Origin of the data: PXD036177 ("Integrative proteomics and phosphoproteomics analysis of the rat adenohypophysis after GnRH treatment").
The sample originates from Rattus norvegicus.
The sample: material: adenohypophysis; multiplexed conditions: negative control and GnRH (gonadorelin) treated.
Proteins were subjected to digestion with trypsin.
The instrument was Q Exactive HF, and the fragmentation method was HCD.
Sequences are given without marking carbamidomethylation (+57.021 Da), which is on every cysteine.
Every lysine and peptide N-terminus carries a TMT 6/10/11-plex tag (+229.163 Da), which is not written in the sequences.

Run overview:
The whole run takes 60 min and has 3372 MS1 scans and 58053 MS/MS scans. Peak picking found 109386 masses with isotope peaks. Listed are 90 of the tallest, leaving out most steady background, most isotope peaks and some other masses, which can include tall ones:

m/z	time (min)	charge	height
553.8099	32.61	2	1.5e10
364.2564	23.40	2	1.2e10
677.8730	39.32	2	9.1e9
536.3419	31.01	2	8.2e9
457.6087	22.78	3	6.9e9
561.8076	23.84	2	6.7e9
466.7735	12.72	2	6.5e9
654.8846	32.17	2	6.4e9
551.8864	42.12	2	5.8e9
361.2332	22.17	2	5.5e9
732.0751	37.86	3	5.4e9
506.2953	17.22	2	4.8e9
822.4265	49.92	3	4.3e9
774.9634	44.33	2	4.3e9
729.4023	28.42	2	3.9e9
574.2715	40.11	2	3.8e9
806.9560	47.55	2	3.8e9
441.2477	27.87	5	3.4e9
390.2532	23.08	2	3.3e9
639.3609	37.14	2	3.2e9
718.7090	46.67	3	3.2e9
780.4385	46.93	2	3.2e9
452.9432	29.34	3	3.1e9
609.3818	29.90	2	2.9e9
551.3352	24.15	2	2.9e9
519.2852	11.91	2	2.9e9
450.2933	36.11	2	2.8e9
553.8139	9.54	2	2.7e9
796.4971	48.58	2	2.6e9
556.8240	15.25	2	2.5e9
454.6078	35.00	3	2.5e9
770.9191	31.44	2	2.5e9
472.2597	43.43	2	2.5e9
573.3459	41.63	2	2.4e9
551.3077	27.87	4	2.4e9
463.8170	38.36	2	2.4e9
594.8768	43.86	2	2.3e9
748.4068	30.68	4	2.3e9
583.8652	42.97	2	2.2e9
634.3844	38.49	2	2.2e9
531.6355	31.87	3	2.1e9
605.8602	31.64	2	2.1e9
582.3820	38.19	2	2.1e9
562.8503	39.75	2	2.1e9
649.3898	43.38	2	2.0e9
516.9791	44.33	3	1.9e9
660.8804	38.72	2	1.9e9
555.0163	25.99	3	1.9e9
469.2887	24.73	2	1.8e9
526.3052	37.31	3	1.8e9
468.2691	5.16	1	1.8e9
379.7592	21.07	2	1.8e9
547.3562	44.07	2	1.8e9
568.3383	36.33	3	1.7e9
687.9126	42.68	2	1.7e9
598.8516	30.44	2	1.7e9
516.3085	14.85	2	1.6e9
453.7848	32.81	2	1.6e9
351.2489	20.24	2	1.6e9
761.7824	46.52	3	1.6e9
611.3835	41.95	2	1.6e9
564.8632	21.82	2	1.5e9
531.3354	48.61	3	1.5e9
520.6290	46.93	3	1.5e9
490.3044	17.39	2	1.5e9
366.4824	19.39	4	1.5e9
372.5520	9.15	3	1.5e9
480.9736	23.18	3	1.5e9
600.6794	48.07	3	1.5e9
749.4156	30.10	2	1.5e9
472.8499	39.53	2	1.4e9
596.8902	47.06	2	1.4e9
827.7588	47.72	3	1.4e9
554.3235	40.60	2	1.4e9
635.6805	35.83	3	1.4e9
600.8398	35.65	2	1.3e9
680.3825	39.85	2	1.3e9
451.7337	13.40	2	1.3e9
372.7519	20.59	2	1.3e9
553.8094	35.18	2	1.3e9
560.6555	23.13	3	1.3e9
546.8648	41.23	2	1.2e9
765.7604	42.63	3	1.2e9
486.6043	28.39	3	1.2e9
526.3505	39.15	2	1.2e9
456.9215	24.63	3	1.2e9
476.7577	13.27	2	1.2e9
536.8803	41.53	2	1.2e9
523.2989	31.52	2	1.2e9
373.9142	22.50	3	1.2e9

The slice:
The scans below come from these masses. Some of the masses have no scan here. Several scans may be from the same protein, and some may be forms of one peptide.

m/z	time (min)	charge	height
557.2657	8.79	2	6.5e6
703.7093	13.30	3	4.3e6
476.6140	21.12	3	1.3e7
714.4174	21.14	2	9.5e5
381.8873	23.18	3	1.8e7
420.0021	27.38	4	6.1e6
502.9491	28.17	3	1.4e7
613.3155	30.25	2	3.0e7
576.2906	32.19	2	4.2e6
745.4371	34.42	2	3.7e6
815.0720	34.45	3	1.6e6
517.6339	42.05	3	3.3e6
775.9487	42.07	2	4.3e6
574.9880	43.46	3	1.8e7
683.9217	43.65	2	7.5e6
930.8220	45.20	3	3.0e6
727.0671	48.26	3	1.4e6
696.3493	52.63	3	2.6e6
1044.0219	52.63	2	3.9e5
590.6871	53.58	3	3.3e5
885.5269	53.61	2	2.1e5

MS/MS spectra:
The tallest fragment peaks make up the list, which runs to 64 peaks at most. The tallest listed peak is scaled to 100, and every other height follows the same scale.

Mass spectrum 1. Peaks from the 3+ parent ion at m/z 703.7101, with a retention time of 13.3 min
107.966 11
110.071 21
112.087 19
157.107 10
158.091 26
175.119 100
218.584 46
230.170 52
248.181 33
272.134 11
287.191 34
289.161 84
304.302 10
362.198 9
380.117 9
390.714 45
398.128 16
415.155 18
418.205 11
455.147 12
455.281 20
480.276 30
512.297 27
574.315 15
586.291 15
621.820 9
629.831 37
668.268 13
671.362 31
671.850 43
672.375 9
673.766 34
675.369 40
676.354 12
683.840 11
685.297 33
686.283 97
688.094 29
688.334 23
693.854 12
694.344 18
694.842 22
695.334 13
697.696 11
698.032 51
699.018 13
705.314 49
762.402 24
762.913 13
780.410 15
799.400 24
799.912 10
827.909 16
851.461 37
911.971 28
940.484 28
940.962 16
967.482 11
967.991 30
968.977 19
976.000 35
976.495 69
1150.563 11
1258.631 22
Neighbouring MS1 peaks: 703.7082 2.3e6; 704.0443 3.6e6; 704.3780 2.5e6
Ions assigned: -
Shortlist: not identified

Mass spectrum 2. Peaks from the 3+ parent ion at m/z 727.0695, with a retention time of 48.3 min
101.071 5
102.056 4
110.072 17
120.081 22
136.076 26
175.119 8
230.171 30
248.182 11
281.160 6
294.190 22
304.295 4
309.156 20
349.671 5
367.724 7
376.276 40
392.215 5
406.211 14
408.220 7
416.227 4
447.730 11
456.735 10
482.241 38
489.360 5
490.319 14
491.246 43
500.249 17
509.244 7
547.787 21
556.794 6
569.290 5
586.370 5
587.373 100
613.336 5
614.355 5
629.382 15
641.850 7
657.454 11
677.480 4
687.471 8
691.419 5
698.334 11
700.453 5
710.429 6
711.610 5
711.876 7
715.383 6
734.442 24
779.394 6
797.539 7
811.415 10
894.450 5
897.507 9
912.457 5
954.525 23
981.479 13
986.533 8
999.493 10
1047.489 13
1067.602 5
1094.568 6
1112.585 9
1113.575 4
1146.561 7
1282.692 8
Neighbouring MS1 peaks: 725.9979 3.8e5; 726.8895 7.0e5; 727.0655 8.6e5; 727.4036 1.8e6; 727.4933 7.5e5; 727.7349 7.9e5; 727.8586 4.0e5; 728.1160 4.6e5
Ions assigned:
376.276	y1
490.319	y2
587.373	y3
294.190	y3^2
734.442	y4
367.724	y4^2
897.507	y5
954.525	y6
1067.602	y7
569.290	b3
698.334	b4
349.671	b4^2
811.415	b5
406.211	b5^2
912.457	b6
456.735	b6^2
999.493	b7
500.249	b7^2
1112.585	b8
556.794	b8^2
613.336	b9^2
1282.692	b10
641.850	b10^2
894.450	b6-18
447.730	b6-18^2
981.479	b7-18
491.246	b7-18^2
1094.568	b8-18
547.787	b8-18^2
102.056	Imm-E
110.072	Imm-H
120.081	Imm-F
136.076	Imm-Y
230.171	intact tag
Shortlist: {"HSDELTSLLGYFPNK": 0.99}

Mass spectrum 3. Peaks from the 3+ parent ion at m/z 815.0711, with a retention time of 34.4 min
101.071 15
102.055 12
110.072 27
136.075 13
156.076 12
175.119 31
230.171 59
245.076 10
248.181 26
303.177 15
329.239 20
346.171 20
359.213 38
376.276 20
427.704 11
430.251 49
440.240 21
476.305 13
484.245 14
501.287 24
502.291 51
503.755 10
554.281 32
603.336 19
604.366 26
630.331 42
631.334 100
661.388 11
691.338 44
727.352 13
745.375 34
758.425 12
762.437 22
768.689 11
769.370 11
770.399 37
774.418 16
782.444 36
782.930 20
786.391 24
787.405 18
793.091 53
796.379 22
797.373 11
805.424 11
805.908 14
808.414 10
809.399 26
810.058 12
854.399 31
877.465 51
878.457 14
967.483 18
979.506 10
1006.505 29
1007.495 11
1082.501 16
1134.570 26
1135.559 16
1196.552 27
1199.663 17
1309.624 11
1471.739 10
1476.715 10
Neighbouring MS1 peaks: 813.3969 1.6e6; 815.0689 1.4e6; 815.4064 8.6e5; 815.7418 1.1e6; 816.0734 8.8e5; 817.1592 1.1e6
Ions assigned:
175.119	y1
303.177	y2
440.240	y3
554.281	y4
691.338	y5
346.171	y5^2
854.399	y6
427.704	y6^2
967.483	y7
484.245	y7^2
1082.501	y8
1196.552	y9
1309.624	y10
329.239	b1
476.305	b2
604.366	b3
661.388	b4
762.437	b5
877.465	b6
1006.505	b7
1134.570	b8
1476.715	b11
809.399	precursor-17^3
101.071	Imm-Q
102.055	Imm-E
110.072	Imm-H
136.075	Imm-Y
230.171	intact tag
Shortlist: {"VFQGTDEQLNDLYHNHQR": 0.99}

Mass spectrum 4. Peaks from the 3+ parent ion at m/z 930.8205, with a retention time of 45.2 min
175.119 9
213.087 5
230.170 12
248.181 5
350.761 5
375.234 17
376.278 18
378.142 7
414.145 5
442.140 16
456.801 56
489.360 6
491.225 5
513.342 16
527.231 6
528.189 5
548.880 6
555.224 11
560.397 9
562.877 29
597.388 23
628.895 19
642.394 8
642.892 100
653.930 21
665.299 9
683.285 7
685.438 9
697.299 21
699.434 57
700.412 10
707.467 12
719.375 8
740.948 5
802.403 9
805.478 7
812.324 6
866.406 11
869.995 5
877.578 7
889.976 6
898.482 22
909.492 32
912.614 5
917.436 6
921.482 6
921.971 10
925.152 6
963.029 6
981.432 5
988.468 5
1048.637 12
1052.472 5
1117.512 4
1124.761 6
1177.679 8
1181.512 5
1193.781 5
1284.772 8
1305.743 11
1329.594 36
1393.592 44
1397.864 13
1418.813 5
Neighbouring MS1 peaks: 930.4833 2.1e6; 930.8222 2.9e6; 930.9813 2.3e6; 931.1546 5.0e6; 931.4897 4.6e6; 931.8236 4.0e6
Ions assigned:
175.119	y1
375.234	y3
719.375	y7
866.406	y8
981.432	y9
491.225	y9^2
1052.472	y10
1181.512	y11
1393.592	y13
697.299	y13^2
665.299	y18^3
350.761	b2^2
456.801	b4^2
513.342	b5^2
562.877	b6^2
1284.772	b7
642.892	b7^2
1397.864	b8
699.434	b8^2
805.478	b10^2
869.995	b11^2
963.029	b13^2
802.403	y8-64
917.436	y9-64
988.468	y10-64
1117.512	y11-64
1329.594	y13-64
909.492	precursor-64^3
925.152	precursor-17^3
213.087	internal PD
230.170	intact tag
Shortlist: {"LKPDIVCIPDEADM(ox)GTADSLR": 0.99}

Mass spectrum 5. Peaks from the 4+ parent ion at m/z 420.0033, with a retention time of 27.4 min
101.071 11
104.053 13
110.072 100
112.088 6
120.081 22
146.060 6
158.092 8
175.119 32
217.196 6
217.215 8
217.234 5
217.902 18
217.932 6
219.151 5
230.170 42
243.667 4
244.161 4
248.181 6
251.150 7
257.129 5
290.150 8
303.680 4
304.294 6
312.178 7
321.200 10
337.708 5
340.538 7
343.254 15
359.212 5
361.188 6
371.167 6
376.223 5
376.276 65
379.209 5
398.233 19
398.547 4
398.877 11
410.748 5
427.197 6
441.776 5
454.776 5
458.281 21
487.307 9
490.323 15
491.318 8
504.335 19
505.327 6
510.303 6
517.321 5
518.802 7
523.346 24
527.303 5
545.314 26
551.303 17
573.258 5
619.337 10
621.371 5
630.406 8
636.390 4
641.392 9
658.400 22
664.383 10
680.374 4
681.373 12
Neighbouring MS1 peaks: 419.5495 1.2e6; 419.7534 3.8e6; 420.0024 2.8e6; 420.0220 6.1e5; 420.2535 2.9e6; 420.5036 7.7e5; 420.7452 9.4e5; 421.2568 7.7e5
Ions assigned:
376.276	y1
504.335	y2
641.392	y3
321.200	y3^2
441.776	y5^2
510.303	y6^2
340.538	y6^3
343.254	b1
458.281	b2
545.314	b3
658.400	b4
398.233	b5^2
454.776	b6^2
518.802	b7^2
487.307	y2-17
244.161	y2-17^2
527.303	b3-18
517.321	a3
630.406	a4
251.150	internal LH
379.209	internal HLQ
101.071	Imm-Q
110.072	Imm-H
230.170	intact tag
Shortlist: {"LDSLHLQHQK": 0.99}

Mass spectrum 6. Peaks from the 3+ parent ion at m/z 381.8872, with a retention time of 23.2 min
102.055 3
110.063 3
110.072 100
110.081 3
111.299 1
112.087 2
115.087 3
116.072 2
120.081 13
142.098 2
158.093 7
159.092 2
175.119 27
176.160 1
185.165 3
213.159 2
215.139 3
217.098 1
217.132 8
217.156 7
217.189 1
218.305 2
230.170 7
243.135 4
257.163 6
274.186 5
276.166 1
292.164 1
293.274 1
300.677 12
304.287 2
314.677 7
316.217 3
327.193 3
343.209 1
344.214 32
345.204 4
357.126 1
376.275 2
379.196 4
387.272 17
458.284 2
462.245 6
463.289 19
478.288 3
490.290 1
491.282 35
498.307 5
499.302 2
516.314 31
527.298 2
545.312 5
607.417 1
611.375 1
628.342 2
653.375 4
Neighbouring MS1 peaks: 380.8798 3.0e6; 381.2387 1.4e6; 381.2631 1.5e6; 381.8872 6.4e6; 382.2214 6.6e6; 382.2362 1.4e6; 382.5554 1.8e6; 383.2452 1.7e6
Ions assigned:
175.119	y1
274.186	y2
387.272	y3
516.314	y4
653.375	y5
327.193	y5^2
344.214	b1
491.282	b2
628.342	b3
314.677	b3^2
379.196	b4^2
158.093	y1-17
257.163	y2-17
498.307	y4-18
316.217	a1
463.289	a2
185.165	internal LV-28
213.159	internal LV
215.139	internal EL-28
243.135	internal EL
102.055	Imm-E
110.072	Imm-H
112.087	Imm-R-17
120.081	Imm-F
230.170	intact tag
Shortlist: {"NFHELVR": 0.99}

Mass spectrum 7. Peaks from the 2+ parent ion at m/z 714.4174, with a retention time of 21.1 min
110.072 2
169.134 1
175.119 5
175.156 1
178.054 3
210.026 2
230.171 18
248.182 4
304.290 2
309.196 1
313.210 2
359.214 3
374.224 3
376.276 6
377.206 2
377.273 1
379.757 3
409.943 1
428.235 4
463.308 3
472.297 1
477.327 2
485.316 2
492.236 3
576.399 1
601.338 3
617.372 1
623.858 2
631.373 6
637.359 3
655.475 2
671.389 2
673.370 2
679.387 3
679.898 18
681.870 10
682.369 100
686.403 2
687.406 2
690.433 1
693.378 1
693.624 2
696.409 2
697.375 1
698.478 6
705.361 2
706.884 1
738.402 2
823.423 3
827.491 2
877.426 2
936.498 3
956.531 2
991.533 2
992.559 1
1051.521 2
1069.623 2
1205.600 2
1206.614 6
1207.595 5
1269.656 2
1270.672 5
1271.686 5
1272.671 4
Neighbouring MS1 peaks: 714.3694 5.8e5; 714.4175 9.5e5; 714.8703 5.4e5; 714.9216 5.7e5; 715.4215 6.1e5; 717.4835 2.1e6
Ions assigned:
376.276	y1
463.308	y2
576.399	y3
690.433	y4
827.491	y5
956.531	y6
1069.623	y7
359.214	b1
472.297	b2
601.338	b3
738.402	b4
110.072	Imm-H
230.171	intact tag
Shortlist: {"EIEHNLSK": 0.90}

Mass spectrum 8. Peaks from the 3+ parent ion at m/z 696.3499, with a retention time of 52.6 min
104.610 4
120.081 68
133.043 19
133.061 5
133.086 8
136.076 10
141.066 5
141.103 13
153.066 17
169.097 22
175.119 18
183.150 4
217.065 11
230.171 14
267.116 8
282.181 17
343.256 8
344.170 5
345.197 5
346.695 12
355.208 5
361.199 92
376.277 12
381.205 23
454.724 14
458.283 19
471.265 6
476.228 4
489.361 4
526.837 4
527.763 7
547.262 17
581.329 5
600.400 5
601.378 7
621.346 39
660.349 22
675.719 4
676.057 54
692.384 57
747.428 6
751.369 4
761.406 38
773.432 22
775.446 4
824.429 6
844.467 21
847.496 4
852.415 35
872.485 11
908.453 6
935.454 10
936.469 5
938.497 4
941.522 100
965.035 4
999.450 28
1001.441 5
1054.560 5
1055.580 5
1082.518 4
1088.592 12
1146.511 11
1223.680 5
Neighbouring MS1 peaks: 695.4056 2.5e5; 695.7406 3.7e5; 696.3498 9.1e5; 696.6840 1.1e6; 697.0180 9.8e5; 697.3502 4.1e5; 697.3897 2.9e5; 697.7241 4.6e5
Ions assigned:
175.119	y1
361.199	y2
476.228	y3
547.262	y4
660.349	y5
773.432	y6
844.467	y7
941.522	y8
471.265	y8^2
1088.592	y9
345.197	b1
458.283	b2
621.346	b3
692.384	b4
852.415	b5
999.450	b6
1146.511	b7
344.170	y2-17
935.454	b6-64
1082.518	b7-64
141.103	internal PA-28
169.097	internal PA
282.181	internal PAL
581.329	internal PALIAD
120.081	Imm-F
133.043	Imm-C(cam)
136.076	Imm-Y
230.171	intact tag
Shortlist: {"DLYACM(ox)FPALIADWR": 0.99}

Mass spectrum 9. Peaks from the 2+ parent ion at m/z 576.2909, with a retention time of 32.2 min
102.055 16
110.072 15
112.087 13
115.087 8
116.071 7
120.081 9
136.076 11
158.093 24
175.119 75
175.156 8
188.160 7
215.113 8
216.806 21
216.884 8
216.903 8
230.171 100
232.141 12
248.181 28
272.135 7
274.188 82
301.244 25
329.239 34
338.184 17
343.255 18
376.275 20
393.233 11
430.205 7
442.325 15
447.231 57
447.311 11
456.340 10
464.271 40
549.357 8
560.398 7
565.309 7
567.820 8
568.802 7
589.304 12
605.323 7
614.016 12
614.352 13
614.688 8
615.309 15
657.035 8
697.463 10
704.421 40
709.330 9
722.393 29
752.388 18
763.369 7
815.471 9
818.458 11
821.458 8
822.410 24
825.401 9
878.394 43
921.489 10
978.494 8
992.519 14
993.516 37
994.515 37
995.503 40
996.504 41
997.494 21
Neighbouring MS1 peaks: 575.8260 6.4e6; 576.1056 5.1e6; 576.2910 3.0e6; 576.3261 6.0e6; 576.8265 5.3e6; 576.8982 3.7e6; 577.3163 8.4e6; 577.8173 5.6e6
Ions assigned:
175.119	y1
274.188	y2
763.369	b4
878.394	b5
158.093	y1-17
102.055	Imm-E
112.087	Imm-R-17
230.171	intact tag
Shortlist: {"MSWEDVR": 0.85}

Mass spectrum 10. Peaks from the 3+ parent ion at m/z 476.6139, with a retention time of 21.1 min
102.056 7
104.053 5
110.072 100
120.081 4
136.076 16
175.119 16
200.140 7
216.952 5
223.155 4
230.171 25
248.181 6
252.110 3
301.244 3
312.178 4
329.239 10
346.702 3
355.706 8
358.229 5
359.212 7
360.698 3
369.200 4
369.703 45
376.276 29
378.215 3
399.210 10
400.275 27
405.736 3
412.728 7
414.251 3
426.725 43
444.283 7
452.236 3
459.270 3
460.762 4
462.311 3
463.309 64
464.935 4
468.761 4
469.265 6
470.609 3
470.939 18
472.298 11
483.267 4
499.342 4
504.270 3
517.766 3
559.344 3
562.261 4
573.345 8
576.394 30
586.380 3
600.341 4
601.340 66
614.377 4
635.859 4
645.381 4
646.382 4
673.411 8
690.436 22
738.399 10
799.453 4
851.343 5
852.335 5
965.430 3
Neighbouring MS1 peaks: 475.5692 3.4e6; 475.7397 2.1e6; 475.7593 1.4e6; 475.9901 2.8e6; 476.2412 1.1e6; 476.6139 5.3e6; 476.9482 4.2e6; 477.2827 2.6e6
Same neutral mass as scan 7, at another charge and at about the same time. Recurring here: that scan's b1, b2, b3, b4, y1, y2, y3 and y4.
Ions assigned:
376.276	y1
463.309	y2
576.394	y3
690.436	y4
414.251	y5^2
359.212	b1
472.298	b2
601.340	b3
738.399	b4
369.703	b4^2
426.725	b5^2
483.267	b6^2
223.155	y2-18^2
673.411	y4-17
405.736	y5-17^2
360.698	b4-18^2
573.345	a3
470.609	precursor-18^3
470.939	precursor-17^3
252.110	internal HN
102.056	Imm-E
110.072	Imm-H
230.171	intact tag
Shortlist: {"EIEHNLSK": 0.99}
Apparently also in the isolation window: VAVDGQHICEYSHR (4+), giving y1 175.119, y2 312.178, y3 399.210, b2 400.275, b3 499.342, b6 799.453, y6 851.343

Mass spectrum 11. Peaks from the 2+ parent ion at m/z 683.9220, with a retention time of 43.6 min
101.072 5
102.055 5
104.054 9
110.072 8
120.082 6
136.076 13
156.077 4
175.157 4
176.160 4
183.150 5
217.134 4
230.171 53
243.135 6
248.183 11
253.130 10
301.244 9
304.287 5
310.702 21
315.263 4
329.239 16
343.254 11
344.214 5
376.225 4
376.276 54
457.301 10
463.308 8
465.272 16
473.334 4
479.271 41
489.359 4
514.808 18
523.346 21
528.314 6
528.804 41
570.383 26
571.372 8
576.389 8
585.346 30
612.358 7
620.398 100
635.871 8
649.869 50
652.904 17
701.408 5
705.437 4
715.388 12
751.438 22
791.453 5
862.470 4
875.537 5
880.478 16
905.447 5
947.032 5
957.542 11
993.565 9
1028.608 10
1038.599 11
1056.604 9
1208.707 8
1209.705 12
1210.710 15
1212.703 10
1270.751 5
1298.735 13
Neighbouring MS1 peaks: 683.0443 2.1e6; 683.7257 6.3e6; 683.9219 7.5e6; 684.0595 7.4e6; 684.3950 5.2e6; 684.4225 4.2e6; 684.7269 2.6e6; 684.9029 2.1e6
Ions assigned:
376.276	y1
489.359	y2
576.389	y3
705.437	y4
875.537	y6
1038.599	y7
329.239	b1
791.453	b5
344.214	y4-18^2
301.244	a1
102.055	Imm-E
136.076	Imm-Y
230.171	intact tag
Shortlist: {"VYGLESLK": 0.90}
Apparently also in the isolation window: RVGEGTQVLEMPFK (3+), giving y2 523.346, y3 620.398, y4 751.438, y5 880.478, y6 993.565, b8 1056.604

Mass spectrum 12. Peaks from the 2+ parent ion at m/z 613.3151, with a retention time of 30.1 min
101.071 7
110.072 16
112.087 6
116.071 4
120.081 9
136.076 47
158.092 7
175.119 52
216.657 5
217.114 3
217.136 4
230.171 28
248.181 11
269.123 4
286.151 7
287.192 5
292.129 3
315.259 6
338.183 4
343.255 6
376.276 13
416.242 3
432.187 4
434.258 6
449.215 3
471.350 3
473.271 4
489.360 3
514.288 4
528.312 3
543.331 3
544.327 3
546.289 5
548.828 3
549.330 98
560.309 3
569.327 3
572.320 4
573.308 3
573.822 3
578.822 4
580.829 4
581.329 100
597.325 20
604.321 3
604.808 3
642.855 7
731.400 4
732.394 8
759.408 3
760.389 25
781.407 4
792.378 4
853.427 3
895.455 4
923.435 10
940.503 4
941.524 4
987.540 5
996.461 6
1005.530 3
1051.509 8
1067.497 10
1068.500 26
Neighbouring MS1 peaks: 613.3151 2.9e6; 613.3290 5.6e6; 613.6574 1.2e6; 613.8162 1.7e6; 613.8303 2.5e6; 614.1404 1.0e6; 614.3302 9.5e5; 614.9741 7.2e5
Ions assigned:
175.119	y1
287.192	b1
434.258	b2
597.325	b3
760.389	b4
1051.509	b6
158.092	y1-17
286.151	y2-17
449.215	y3-17
569.327	a3
732.394	a4
604.808	precursor-17^2
101.071	Imm-Q
112.087	Imm-R-17
120.081	Imm-F
136.076	Imm-Y
230.171	intact tag
Shortlist: {"GFYYYQR": 0.99}

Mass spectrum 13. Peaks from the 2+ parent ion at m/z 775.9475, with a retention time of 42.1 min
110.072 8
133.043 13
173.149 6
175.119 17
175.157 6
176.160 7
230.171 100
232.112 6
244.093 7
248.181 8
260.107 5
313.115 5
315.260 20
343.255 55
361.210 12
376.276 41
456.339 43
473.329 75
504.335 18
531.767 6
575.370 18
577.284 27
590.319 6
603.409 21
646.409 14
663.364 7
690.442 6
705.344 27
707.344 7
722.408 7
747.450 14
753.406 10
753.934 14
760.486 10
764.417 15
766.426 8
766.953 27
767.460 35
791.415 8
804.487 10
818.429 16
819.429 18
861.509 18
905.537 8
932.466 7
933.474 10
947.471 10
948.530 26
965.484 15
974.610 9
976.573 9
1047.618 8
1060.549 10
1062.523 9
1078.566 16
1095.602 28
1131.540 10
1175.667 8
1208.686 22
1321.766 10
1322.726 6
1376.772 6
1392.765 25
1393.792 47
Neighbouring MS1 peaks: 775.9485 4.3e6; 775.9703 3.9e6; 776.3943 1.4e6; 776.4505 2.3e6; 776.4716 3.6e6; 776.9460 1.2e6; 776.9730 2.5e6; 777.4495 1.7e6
Ions assigned:
376.276	y1
473.329	y2
760.486	y5
974.610	y7
361.210	b1
577.284	b3
791.415	b5
965.484	b7
1078.566	b8
947.471	b7-18
1060.549	b8-18
230.171	intact tag
Shortlist: {"MTDLTSSIPK": 0.99}

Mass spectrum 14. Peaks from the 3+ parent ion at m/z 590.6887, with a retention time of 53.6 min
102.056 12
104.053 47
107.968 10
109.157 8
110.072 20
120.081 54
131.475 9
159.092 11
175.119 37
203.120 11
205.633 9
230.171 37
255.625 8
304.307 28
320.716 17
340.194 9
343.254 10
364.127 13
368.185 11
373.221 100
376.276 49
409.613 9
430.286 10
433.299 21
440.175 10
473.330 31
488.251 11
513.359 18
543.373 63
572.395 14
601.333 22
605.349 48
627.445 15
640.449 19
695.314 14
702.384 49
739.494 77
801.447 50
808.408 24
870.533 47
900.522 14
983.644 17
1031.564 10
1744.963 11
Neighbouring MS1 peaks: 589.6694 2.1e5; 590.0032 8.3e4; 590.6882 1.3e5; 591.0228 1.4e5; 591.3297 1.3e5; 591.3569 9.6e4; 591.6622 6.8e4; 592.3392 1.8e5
Ions assigned:
175.119	y1
373.221	y3
488.251	y4
601.333	y5
702.384	y6
801.447	y7
900.522	y8
1031.564	y9
343.254	b1
430.286	b2
543.373	b3
739.494	b5
870.533	b6
104.053	Imm-M
230.171	intact tag
Shortlist: {"LSIPVMVVTLDPTR": 0.99}

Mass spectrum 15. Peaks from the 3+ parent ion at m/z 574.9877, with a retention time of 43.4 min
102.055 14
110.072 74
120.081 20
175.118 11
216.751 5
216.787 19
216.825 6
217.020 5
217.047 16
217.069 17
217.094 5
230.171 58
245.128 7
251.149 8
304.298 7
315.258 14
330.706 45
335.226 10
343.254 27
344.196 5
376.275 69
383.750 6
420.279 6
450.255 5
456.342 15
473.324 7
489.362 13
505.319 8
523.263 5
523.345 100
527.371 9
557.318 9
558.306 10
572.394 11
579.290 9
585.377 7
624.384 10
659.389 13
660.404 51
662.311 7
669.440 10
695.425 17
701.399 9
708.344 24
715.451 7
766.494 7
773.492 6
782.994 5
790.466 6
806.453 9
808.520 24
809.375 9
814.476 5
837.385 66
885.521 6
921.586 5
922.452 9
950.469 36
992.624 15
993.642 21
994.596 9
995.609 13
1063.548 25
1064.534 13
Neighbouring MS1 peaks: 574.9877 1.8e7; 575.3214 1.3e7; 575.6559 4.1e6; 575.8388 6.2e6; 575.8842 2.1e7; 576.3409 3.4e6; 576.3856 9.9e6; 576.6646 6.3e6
Ions assigned:
376.275	y1
523.345	y2
660.404	y3
330.706	y3^2
773.492	y4
450.255	b2
579.290	b3
708.344	b4
837.385	b5
950.469	b6
1063.548	b7
251.149	internal LH
102.055	Imm-E
110.072	Imm-H
120.081	Imm-F
230.171	intact tag
Shortlist: {"GYEEEILHFK": 0.99}

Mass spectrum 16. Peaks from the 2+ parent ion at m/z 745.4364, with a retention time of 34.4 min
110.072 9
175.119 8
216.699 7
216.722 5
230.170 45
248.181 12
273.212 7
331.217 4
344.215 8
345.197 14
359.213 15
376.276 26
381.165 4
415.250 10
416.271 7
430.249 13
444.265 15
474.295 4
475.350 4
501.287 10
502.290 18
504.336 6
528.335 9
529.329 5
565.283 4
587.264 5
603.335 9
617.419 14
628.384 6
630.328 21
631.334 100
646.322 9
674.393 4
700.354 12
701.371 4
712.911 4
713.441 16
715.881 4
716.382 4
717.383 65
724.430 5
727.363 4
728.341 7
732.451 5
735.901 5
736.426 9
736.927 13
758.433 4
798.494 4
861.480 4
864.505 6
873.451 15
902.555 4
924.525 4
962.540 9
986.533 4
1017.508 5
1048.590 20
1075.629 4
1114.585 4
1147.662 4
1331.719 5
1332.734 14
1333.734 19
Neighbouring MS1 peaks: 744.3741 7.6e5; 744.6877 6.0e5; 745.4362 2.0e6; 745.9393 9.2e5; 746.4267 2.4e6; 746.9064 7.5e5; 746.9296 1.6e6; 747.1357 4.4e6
Ions assigned:
376.276	y1
504.336	y2
617.419	y3
732.451	y4
861.480	y5
962.540	y6
1075.629	y7
344.215	b1
415.250	b2
528.335	b3
758.433	b5
873.451	b6
986.533	b7
1114.585	b8
736.426	precursor-18^2
736.927	precursor-17^2
230.170	intact tag
Shortlist: {"NALTEDLQK": 0.99}

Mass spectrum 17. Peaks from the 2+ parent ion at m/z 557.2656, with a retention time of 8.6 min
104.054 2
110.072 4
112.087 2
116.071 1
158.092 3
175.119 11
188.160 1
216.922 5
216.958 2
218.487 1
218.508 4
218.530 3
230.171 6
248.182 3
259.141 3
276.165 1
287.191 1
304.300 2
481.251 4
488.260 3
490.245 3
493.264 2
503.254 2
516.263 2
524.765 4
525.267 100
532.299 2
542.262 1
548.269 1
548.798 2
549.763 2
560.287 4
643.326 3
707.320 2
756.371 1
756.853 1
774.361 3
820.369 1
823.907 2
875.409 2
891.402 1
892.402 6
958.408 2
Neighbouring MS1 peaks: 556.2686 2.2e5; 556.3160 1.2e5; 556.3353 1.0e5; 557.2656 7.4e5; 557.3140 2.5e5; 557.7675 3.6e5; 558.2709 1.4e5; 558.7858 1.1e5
Ions assigned:
175.119	y1
276.165	y2
287.191	b1
560.287	b4
707.320	b5
158.092	y1-17
259.141	y2-17
490.245	y4-64
643.326	b5-64
774.361	b6-64
875.409	b7-64
525.267	precursor-64^2
548.269	precursor-18^2
104.054	Imm-M
112.087	Imm-R-17
230.171	intact tag
Shortlist: {"GSGEM(ox)MTR": 0.80}

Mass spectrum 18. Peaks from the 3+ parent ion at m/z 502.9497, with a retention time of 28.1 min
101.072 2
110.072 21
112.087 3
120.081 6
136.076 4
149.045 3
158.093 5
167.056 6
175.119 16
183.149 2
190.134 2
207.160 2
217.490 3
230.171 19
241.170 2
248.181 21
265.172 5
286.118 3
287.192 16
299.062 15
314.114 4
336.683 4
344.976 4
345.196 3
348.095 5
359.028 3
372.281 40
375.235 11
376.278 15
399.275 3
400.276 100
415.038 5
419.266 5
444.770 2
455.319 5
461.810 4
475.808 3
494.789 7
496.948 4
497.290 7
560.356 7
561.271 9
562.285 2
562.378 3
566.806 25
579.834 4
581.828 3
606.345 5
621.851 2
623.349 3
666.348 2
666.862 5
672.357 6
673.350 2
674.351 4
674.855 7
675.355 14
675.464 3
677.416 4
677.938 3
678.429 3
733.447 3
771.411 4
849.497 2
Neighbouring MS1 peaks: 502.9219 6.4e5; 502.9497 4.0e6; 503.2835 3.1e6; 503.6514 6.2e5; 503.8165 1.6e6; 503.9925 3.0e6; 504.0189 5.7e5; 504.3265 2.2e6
Ions assigned:
175.119	y1
375.235	y3
581.828	y7^2
345.196	b1
444.770	b3^2
566.806	b5^2
623.349	b6^2
666.862	b7^2
158.093	y1-17
496.948	precursor-18^3
112.087	Imm-R-17
230.171	intact tag
Shortlist: {"DKWEDLSR": 0.90}

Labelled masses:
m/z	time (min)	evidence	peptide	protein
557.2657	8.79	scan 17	GSGEM(ox)MTR (uncertain)	Opa1, if the peptide is right
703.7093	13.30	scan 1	no label	-
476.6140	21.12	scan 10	EIEHNLSK	Rad50
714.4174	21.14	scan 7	EIEHNLSK	Rad50
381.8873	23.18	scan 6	NFHELVR	Rad50
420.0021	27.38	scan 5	LDSLHLQHQK	Cxhxorf38
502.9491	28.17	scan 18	DKWEDLSR	Eif2b3
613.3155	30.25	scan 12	GFYYYQR	Opa1
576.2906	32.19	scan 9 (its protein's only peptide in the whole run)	MSWEDVR	Hars2 (rests on one peptide)
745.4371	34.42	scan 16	NALTEDLQK	Cxhxorf38
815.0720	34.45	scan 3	VFQGTDEQLNDLYHNHQR	Rad50
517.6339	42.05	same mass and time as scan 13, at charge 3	MTDLTSSIPK	Eif2b3
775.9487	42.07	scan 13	MTDLTSSIPK	Eif2b3
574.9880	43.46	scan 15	GYEEEILHFK	Rad50
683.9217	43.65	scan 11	VYGLESLK	Insr
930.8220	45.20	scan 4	LKPDIVCIPDEADM(ox)GTADSLR	Eif2b3
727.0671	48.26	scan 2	HSDELTSLLGYFPNK	Rad50
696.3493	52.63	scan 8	DLYACM(ox)FPALIADWR	Siae
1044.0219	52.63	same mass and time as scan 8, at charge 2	DLYACM(ox)FPALIADWR	Siae
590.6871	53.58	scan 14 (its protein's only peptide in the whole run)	LSIPVMVVTLDPTR	Tmem259 (rests on one peptide)
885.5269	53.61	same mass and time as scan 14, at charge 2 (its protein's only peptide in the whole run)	LSIPVMVVTLDPTR	Tmem259 (rests on one peptide)

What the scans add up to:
- Scans 2, 3, 6, 7, 10 and 15: 5 peptides of DNA repair protein RAD50 (Rad50, Q9JIL8). These scans cover residues 257-264, 296-313, 395-401, 559-573 and 1080-1089 of its 1312 residues.
- Scans 4, 13 and 18: 3 peptides of Translation initiation factor eIF2B subunit gamma (Eif2b3, P70541). These scans cover residues 16-25, 71-91 and 288-295 of its 452 residues.
- Scans 5 and 16: 2 peptides of RGD1565685 protein (Cxhxorf38, B1WBZ6). These scans cover residues 287-305 of its 320 residues.